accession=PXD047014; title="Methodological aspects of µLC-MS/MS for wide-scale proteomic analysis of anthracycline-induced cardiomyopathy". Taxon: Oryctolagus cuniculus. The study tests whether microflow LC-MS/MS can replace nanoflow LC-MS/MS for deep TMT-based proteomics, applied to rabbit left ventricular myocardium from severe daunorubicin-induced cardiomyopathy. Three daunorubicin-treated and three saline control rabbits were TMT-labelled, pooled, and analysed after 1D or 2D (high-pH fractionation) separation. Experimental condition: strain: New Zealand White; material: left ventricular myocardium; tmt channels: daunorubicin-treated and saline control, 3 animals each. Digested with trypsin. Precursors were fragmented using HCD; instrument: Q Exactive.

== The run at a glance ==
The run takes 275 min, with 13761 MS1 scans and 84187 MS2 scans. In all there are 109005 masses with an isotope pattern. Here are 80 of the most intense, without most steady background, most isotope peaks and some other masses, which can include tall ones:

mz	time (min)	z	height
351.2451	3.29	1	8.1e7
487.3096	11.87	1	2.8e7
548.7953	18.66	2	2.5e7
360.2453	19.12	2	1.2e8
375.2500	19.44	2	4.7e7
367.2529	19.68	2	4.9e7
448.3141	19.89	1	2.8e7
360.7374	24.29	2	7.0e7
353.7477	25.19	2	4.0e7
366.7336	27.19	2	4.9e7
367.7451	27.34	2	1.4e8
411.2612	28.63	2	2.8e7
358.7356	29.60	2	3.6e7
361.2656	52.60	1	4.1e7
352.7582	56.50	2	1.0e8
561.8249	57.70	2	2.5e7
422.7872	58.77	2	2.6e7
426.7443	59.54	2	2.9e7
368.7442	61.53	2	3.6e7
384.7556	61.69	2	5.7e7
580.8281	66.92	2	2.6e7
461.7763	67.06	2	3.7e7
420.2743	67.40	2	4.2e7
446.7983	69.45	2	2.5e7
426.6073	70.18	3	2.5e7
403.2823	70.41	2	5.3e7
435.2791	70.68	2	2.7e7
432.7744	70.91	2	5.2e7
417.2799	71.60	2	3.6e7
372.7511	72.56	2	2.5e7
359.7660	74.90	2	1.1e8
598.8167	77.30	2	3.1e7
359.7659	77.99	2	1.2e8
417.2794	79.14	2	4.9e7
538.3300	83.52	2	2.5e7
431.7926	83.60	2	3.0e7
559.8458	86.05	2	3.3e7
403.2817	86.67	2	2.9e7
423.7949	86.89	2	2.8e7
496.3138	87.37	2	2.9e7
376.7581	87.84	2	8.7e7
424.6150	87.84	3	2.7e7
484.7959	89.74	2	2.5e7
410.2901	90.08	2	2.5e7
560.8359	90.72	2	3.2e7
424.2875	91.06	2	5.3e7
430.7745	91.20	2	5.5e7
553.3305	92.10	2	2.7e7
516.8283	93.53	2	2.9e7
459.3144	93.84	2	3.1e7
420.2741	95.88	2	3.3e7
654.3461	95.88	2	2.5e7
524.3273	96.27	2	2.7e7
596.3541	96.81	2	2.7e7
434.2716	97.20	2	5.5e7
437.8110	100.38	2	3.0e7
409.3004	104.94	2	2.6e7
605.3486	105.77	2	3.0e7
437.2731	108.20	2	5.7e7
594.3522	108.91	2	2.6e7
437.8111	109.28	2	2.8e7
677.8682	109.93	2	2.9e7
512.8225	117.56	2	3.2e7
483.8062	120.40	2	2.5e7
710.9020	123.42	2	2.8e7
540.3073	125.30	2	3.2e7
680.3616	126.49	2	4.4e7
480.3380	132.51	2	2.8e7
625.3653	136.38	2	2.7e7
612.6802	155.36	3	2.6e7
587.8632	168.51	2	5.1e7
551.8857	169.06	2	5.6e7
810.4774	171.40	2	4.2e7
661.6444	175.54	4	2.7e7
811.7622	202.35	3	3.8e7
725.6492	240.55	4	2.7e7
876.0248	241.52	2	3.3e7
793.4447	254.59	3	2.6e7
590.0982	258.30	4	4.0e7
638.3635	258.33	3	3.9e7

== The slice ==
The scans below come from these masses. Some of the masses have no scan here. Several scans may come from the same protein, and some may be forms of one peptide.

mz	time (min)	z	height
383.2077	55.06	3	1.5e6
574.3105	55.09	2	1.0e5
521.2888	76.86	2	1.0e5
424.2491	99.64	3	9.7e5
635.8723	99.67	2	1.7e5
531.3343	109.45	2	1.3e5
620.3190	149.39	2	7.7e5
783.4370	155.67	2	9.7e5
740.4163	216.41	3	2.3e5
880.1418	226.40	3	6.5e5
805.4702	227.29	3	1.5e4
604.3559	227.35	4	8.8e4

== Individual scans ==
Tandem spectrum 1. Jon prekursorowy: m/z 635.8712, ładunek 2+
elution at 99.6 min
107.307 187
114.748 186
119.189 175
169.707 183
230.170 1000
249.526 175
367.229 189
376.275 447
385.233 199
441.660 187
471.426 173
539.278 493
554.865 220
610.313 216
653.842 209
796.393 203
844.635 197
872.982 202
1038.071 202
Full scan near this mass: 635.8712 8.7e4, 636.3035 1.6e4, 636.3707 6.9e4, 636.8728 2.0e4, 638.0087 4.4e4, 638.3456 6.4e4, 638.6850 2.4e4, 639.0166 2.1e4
Fragment annotation: 230.170 cleaved tag, 539.278 b3, 376.275 y1, 610.313 b4, 796.393 b5, 367.229 b1
First choice: [TMT6plex]-HGDAWVK[TMT6plex], probability 98%
From: Propionate--CoA ligase (ACSS1, G1T4S6)

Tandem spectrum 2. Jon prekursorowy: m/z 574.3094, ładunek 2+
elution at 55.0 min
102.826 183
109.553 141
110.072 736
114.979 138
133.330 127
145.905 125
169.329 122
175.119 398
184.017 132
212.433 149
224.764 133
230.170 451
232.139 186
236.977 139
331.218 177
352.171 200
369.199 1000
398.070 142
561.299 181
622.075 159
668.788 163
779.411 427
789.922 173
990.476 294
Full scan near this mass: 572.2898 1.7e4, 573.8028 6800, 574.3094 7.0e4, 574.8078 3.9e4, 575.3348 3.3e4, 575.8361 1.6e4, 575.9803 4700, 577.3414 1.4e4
Fragment annotation: 369.199 y3, 110.072 immonium H, 230.170 cleaved tag, 779.411 b5, 175.119 y1, 352.171 y3-NH3, 232.139 y2, 331.218 b1
First choice: [TMT6plex]-TIYGDHGR, probability 95%
From: Propionate--CoA ligase (ACSS1, G1T4S6)

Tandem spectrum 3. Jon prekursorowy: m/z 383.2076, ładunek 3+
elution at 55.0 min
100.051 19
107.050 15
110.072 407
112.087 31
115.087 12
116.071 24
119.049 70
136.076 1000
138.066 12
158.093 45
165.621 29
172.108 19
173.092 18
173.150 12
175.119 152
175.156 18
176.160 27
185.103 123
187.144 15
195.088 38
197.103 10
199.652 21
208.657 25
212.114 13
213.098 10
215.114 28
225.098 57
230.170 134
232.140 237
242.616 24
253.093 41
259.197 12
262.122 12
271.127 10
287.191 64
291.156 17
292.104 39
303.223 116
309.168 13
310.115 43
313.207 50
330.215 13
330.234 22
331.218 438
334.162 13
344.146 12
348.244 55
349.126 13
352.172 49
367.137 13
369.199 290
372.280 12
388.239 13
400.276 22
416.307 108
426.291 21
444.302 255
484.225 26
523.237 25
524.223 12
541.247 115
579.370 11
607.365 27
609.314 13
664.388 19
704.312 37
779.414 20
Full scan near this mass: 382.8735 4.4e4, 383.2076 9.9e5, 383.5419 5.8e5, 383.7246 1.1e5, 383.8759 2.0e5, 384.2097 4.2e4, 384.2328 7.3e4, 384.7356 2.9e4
The same neutral mass as scan 2, in a different charge state and at about the same time. The peaks in common include scan 2's b1, b5, y1, y2 and y3.
Fragment annotation: 136.076 immonium Y, 331.218 b1, 110.072 immonium H, 369.199 y3, 444.302 b2, 232.140 y2, 175.119 y1, 230.170 cleaved tag, 185.103 y3++, 303.223 a1, 541.247 y5, 416.307 a2, 225.098 internal DH-CO, 352.172 y3-NH3, 158.093 y1-NH3, 310.115 internal GDH, 253.093 internal DH, 195.088 internal HG, 704.312 y6, 112.087 immonium R-NH3, 215.114 y2-NH3, 607.365 b3, 484.225 y4, 523.237 y5-H2O, 242.616 y4++, 426.291 b2-H2O, 779.414 b5, 664.388 b4, 367.137 internal GDHG, 262.122 y5-H2O++, 524.223 y5-NH3, 344.146 y6-NH3++, 579.370 a3, 271.127 y5++
First choice: [TMT6plex]-TIYGDHGR, probability 99%
From: Propionate--CoA ligase (ACSS1, G1T4S6)

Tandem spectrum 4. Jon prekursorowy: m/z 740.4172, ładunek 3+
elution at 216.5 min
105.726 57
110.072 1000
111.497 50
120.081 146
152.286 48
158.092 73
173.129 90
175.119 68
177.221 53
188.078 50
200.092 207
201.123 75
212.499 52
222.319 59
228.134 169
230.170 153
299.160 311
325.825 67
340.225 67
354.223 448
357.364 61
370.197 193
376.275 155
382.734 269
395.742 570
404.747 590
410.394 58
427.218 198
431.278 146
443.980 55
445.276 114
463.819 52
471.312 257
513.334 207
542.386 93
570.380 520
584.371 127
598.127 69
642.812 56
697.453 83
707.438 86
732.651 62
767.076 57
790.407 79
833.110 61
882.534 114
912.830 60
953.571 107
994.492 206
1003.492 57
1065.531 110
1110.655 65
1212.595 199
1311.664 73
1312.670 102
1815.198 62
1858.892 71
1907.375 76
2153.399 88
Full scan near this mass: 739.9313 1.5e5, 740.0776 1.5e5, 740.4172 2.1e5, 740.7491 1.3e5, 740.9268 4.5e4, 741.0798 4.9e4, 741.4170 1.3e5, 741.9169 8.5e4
Fragment annotation: 110.072 immonium H, 404.747 b6++, 395.742 b6-H2O++, 570.380 b4, 354.223 b5++, 471.312 b3, 994.492 y10, 1212.595 y12, 228.134 internal GAV, 230.170 cleaved tag, 120.081 immonium F, 445.276 b7-H2O++, 1065.531 y11, 1312.670 y13 iso1, 542.386 a4, 173.129 internal TV-CO, 707.438 b5, 790.407 y8, 201.123 internal TV, 158.092 y1-NH3, 1311.664 y13, 175.119 y1
First choice: [TMT6plex]-IGAVHTVVFAGFSAESLAGR as its M+1 isotope, probability 99%
From: Propionate--CoA ligase (ACSS1, G1T4S6)

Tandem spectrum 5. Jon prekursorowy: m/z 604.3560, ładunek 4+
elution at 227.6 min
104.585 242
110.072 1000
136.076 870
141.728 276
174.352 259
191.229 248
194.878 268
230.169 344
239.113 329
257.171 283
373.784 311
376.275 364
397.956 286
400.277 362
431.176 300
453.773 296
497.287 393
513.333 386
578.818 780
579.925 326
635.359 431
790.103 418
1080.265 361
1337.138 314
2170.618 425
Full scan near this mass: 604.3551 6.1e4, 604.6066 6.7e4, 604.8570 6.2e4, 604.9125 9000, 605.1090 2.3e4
Fragment annotation: 110.072 immonium H, 136.076 immonium Y, 578.818 b9++, 635.359 b10++, 497.287 b8++, 513.333 y2, 376.275 y1, 400.277 b2, 230.169 cleaved tag, 239.113 internal HT, 257.171 y2++
First choice: [TMT6plex]-GLVHTQAGYLLYAALTHK[TMT6plex], probability 90%
From: Propionate--CoA ligase (ACSS1, G1T4S6)

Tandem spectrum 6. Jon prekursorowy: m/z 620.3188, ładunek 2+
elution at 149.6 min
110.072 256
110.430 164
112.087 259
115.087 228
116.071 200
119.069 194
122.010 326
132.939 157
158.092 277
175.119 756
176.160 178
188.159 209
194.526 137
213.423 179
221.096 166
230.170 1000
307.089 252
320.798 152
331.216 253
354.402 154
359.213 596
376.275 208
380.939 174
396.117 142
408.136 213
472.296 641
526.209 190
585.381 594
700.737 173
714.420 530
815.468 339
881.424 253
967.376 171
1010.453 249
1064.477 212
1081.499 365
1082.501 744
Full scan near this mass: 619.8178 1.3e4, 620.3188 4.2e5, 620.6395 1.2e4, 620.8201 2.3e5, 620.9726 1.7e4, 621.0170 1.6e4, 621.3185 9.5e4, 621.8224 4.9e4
Fragment annotation: 230.170 cleaved tag, 175.119 y1, 472.296 b2, 359.213 b1, 585.381 b3, 714.420 b4, 815.468 b5, 158.092 y1-NH3, 112.087 immonium R-NH3, 331.216 a1, 881.424 y7, 307.089 y2-NH3, 408.136 y3-NH3, 526.209 y4
First choice: [TMT6plex]-ELLETTC[Methylthio]R, probability 99%
From: Propionate--CoA ligase (ACSS1, G1T4S6)

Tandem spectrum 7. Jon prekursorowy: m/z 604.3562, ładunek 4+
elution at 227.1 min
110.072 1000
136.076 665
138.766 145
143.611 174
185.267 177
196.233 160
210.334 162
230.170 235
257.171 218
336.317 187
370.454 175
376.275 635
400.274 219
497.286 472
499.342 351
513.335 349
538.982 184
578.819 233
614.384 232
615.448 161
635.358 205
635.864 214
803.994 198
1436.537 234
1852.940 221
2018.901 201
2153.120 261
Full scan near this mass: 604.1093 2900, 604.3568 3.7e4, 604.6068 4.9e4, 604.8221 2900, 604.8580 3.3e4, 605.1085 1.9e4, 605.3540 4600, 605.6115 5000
Same precursor as scan 5 and at about the same time. The peaks in common include that scan's b2, b8++, b9++, b10++, y1, y2 and y2++.
Fragment annotation: 110.072 immonium H, 136.076 immonium Y, 376.275 y1, 497.286 b8++, 499.342 b3, 513.335 y2, 230.170 cleaved tag, 578.819 b9++, 614.384 y3, 400.274 b2, 257.171 y2++, 635.864 b10++ iso1, 635.358 b10++
First choice: [TMT6plex]-GLVHTQAGYLLYAALTHK[TMT6plex], probability 90%
From: Propionate--CoA ligase (ACSS1, G1T4S6)

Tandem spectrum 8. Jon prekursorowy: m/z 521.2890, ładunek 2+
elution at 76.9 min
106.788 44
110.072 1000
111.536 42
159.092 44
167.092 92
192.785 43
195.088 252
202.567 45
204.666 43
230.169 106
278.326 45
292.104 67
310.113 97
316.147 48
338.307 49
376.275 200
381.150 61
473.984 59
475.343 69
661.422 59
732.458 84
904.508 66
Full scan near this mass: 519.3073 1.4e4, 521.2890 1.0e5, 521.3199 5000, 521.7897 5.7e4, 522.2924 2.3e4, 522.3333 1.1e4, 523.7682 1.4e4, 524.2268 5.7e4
Against scan 1, this peptide measures about 229.16 Da lighter. Recurring here: that scan's y1. Shifted by that mass: that scan's b3 to 310.113, b4 to 381.150.
Fragment annotation: 110.072 immonium H, 195.088 b2, 376.275 y1, 230.169 cleaved tag, 310.113 b3, 167.092 a2, 732.458 y4, 475.343 y2, 292.104 b3-H2O, 904.508 y6, 381.150 b4, 661.422 y3, 159.092 immonium W
First choice: HGDAWVK[TMT6plex], probability 99%
From: Propionate--CoA ligase (ACSS1, G1T4S6)

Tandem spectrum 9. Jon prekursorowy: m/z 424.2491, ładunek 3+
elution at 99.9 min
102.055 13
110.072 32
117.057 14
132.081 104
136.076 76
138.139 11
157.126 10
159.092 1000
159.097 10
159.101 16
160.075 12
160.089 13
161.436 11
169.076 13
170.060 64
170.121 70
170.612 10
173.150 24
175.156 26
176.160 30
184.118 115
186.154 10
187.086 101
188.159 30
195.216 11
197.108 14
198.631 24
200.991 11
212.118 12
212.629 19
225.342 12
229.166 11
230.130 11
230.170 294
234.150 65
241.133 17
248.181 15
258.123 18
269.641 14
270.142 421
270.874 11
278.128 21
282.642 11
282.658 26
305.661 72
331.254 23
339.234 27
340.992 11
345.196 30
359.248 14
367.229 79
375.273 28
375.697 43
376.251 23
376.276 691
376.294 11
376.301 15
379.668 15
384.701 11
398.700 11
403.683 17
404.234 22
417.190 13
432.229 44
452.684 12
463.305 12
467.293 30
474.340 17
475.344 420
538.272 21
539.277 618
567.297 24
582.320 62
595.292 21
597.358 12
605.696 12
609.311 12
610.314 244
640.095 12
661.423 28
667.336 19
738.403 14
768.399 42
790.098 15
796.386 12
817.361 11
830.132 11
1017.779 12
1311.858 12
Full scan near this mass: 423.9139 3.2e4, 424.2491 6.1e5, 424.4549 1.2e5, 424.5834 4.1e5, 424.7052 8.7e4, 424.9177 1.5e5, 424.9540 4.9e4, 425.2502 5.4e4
Same neutral mass as scan 1, in a different charge state and at about the same time. Shared peaks include scan 1's b1, b3, b4, b5 and y1.
Fragment annotation: 159.092 immonium W, 376.276 y1, 539.277 b3, 270.142 b3++, 475.344 y2, 230.170 cleaved tag, 610.314 b4, 184.118 b1++, 367.229 b1, 305.661 b4++, 582.320 a4, 768.399 a5, 110.072 immonium H, 661.423 y3, 339.234 a1, 212.629 b2++, 258.123 internal AW, 359.248 y1-NH3, 796.386 b5, 230.130 internal AW-CO, 398.700 b5++
First choice: [TMT6plex]-HGDAWVK[TMT6plex], probability 99%
From: Propionate--CoA ligase (ACSS1, G1T4S6)

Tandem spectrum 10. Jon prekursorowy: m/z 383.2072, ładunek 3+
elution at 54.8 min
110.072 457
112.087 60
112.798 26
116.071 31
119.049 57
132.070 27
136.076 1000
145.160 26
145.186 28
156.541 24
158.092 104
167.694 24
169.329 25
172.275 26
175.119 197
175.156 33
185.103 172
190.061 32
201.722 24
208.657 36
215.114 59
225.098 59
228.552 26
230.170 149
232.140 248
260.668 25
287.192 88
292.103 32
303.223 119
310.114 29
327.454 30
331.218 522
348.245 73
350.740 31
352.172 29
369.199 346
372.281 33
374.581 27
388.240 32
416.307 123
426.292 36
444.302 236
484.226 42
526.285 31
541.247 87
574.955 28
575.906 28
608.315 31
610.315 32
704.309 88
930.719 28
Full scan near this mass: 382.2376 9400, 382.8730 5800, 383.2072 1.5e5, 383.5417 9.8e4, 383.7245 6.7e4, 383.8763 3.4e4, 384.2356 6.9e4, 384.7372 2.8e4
The same precursor as scan 3 and at about the same time. The peaks in common include that scan's b2, y1, y2, y3, y3++, y4, y5 and y6.
Fragment annotation: 136.076 immonium Y, 331.218 b1, 110.072 immonium H, 369.199 y3, 232.140 y2, 444.302 b2, 175.119 y1, 185.103 y3++, 230.170 cleaved tag, 416.307 a2, 303.223 a1, 158.092 y1-NH3, 704.309 y6, 541.247 y5, 112.087 immonium R-NH3, 215.114 y2-NH3, 484.226 y4, 426.292 b2-H2O, 310.114 internal GDH, 352.172 y3-NH3
First choice: [TMT6plex]-TIYGDHGR, probability 99%
From: Propionate--CoA ligase (ACSS1, G1T4S6)

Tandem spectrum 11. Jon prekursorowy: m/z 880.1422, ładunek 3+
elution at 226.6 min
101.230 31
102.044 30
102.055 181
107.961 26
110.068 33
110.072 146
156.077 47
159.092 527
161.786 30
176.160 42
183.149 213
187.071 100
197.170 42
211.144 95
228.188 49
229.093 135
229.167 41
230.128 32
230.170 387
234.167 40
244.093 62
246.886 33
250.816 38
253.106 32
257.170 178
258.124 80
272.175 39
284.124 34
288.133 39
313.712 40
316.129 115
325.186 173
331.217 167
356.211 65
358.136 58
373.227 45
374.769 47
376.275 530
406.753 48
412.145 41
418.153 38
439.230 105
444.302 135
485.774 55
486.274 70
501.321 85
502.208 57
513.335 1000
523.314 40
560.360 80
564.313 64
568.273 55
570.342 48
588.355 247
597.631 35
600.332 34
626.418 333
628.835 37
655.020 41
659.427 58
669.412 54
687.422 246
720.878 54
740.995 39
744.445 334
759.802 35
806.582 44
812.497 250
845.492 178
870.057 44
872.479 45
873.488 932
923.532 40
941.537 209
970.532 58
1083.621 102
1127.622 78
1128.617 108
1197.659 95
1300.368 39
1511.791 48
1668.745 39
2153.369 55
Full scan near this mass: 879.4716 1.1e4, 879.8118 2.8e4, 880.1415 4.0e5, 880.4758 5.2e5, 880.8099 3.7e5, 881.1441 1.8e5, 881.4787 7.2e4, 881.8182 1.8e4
Fragment annotation: 513.335 y2, 873.488 b7, 376.275 y1, 159.092 immonium W, 230.170 cleaved tag, 744.445 b6, 626.418 y3, 812.497 y4, 588.355 b4, 687.422 b5, 183.149 internal PI-CO, 941.537 y5, 102.055 immonium E, 845.492 a7, 257.170 y2++, 325.186 internal PIN, 331.217 b1, 110.072 immonium H, 444.302 b2, 229.093 internal NN, 316.129 internal WE, 1128.617 y6 iso1, 439.230 internal PINN, 1083.621 b9, 187.071 internal GE, 1197.659 b10, 211.144 internal PI, 501.321 b3, 560.360 a4, 258.124 internal AW, 1127.622 y6, 564.313 y6++, 244.093 internal NE, 358.136 internal NNE, 970.532 b8, 659.427 a5, 502.208 internal WEW, 568.273 internal PINNE, 669.412 b5-H2O, 1511.791 b13, 570.342 b4-H2O, 406.753 y4++, 923.532 y5-H2O, 313.712 y3++, 288.133 internal WE-CO, 284.124 internal GEP, 230.128 internal AW-CO
First choice: [TMT6plex]-TLGSVGEPINNEAWEWLHK[TMT6plex], probability 99%
From: Propionate--CoA ligase (ACSS1, G1T4S6)

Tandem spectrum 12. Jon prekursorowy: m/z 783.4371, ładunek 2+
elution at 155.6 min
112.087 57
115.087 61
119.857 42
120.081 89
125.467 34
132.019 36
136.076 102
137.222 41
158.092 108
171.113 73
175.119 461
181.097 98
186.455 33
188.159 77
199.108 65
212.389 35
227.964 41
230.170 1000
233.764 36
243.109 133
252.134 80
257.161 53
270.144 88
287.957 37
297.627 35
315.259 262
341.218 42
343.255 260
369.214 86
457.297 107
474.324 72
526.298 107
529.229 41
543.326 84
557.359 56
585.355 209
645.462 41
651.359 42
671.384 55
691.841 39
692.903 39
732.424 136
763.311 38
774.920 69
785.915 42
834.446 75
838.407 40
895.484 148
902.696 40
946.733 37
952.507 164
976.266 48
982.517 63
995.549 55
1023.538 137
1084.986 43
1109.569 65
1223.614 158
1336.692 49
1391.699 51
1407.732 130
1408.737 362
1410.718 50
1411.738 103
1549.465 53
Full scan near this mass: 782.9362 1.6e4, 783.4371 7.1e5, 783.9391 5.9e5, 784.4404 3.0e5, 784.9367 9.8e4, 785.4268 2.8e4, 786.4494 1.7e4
Fragment annotation: 230.170 cleaved tag, 175.119 y1, 315.259 a1, 343.255 b1, 585.355 b3, 952.507 b6, 1223.614 y11, 895.484 b5, 1023.538 b7, 732.424 b4, 243.109 internal NQ, 158.092 y1-NH3, 457.297 b2, 526.298 y5-NH3, 136.076 immonium Y, 181.097 internal PT-H2O, 120.081 immonium F, 270.144 internal APT, 369.214 internal PTAV, 543.326 y5, 252.134 internal APT-H2O, 834.446 y8, 171.113 internal AV, 774.920 precursor-NH3++, 1109.569 y10, 199.108 internal PT, 112.087 immonium R-NH3, 557.359 a3, 995.549 a7, 671.384 y7, 257.161 y2-NH3
First choice: [TMT6plex]-INQFYGAPTAVR, probability 99%
From: Propionate--CoA ligase (ACSS1, G1T4S6)

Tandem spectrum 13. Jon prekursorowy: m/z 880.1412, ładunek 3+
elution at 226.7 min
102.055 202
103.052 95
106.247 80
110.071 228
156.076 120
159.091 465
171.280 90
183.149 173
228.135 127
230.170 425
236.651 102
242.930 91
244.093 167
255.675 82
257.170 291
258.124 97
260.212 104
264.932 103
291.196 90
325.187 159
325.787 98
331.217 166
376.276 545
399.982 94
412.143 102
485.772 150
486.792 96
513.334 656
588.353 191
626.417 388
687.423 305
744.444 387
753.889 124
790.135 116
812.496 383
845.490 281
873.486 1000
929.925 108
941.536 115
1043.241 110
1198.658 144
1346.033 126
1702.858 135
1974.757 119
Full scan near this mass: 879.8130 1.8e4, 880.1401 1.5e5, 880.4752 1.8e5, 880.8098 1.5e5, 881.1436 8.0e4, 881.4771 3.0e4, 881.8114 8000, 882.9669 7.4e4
The same precursor as scan 11 and at about the same time. Recurring here: scan 11's b6, b7, y1, y2, y2++, y3, y4 and y5.
Fragment annotation: 873.486 b7, 513.334 y2, 376.276 y1, 159.091 immonium W, 230.170 cleaved tag, 626.417 y3, 744.444 b6, 812.496 y4, 687.423 b5, 257.170 y2++, 845.490 a7, 110.071 immonium H, 102.055 immonium E, 588.353 b4, 244.093 internal NE, 331.217 b1, 325.187 internal PIN, 1198.658 y7, 228.135 internal IN, 941.536 y5, 258.124 internal AW
First choice: [TMT6plex]-TLGSVGEPINNEAWEWLHK[TMT6plex], probability 99%
From: Propionate--CoA ligase (ACSS1, G1T4S6)

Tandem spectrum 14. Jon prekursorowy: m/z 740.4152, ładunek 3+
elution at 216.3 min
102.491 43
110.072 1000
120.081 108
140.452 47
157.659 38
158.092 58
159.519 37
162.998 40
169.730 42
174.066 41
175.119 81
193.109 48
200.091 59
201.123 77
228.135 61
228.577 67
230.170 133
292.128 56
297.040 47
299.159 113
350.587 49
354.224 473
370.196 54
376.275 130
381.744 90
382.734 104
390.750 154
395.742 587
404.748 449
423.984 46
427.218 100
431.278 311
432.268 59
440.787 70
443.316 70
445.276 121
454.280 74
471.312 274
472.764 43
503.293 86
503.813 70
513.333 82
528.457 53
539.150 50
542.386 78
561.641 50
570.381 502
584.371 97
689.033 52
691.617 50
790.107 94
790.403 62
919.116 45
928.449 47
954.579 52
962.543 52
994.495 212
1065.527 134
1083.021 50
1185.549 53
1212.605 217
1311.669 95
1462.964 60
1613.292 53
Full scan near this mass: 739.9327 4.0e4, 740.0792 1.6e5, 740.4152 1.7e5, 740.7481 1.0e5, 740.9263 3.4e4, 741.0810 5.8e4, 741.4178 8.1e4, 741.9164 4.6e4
Fragment annotation: 110.072 immonium H, 395.742 b6-H2O++, 570.381 b4, 354.224 b5++, 404.748 b6++, 471.312 b3, 1212.605 y12, 994.495 y10, 1065.527 y11, 230.170 cleaved tag, 445.276 b7-H2O++, 120.081 immonium F, 1311.669 y13, 503.293 y5, 175.119 y1, 542.386 a4, 201.123 internal TV, 454.280 b7++, 443.316 a3, 503.813 b8++, 790.403 y8, 228.135 internal GAV, 158.092 y1-NH3, 292.128 internal GFS
First choice: [TMT6plex]-IGAVHTVVFAGFSAESLAGR as its M+1 isotope, probability 99%
From: Propionate--CoA ligase (ACSS1, G1T4S6)

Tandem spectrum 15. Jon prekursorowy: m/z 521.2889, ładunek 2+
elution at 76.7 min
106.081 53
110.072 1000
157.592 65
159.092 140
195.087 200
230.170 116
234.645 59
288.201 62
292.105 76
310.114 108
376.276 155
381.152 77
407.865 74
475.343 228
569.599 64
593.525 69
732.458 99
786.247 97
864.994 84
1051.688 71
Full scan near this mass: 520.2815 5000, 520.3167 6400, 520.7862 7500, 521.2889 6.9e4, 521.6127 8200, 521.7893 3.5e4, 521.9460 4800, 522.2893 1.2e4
Same precursor as scan 8 and at about the same time. The peaks in common include scan 8's b2, b3, b4, y1, y2 and y4.
Fragment annotation: 110.072 immonium H, 475.343 y2, 195.087 b2, 376.276 y1, 159.092 immonium W, 230.170 cleaved tag, 310.114 b3, 732.458 y4, 381.152 b4, 292.105 b3-H2O
First choice: HGDAWVK[TMT6plex], probability 99%
From: Propionate--CoA ligase (ACSS1, G1T4S6)

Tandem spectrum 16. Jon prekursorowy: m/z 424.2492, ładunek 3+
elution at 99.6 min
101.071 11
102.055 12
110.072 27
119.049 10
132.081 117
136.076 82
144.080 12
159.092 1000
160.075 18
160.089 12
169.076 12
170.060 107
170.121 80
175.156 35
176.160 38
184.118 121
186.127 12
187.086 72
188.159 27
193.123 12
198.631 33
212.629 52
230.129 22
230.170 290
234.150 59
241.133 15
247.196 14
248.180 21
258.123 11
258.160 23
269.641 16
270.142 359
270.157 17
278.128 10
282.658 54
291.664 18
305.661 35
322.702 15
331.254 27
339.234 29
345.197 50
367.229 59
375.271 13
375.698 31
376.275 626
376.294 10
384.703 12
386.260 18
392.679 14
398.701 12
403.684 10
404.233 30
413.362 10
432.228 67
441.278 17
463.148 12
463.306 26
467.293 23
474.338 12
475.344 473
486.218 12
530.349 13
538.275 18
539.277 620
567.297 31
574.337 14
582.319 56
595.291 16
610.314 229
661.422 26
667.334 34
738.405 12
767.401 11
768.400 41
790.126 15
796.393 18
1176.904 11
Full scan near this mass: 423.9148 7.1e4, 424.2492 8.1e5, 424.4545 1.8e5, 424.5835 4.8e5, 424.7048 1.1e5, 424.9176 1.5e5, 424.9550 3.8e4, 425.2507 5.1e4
The same precursor as scan 9 and at about the same time. Shared peaks include that scan's b3++, b4, b4++, b5, b5++, y1, y2 and y3.
Fragment annotation: 159.092 immonium W, 376.275 y1, 539.277 b3, 475.344 y2, 270.142 b3++, 230.170 cleaved tag, 610.314 b4, 184.118 b1++, 367.229 b1, 582.319 a4, 212.629 b2++, 768.400 a5, 305.661 b4++, 339.234 a1, 110.072 immonium H, 661.422 y3, 230.129 internal AW-CO, 796.393 b5, 322.702 y3-NH3++, 398.701 b5++, 258.123 internal AW
First choice: [TMT6plex]-HGDAWVK[TMT6plex], probability 99%
From: Propionate--CoA ligase (ACSS1, G1T4S6)

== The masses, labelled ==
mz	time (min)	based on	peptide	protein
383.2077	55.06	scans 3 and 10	[TMT6plex]-TIYGDHGR	ACSS1
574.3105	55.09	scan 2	[TMT6plex]-TIYGDHGR	ACSS1
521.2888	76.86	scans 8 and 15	HGDAWVK[TMT6plex]	ACSS1
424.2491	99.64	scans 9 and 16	[TMT6plex]-HGDAWVK[TMT6plex]	ACSS1
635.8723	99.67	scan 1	[TMT6plex]-HGDAWVK[TMT6plex]	ACSS1
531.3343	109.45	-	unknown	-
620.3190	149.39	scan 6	[TMT6plex]-ELLETTC[Methylthio]R	ACSS1
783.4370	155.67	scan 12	[TMT6plex]-INQFYGAPTAVR	ACSS1
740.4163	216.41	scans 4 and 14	[TMT6plex]-IGAVHTVVFAGFSAESLAGR as its M+1 isotope	ACSS1
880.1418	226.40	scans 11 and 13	[TMT6plex]-TLGSVGEPINNEAWEWLHK[TMT6plex]	ACSS1
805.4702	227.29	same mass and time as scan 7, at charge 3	[TMT6plex]-GLVHTQAGYLLYAALTHK[TMT6plex]	ACSS1
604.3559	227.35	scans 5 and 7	[TMT6plex]-GLVHTQAGYLLYAALTHK[TMT6plex]	ACSS1

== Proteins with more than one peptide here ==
- Scans 1, 2, 3, 4, 5, 6, 7, 8, 9, 10, 11, 12, 13, 14, 15 and 16: 7 peptides of Propionate--CoA ligase (ACSS1, G1T4S6). These scans cover residues 146-153, 189-208, 245-262, 323-334, 339-345, 354-372 and 451-458 of its 631 residues.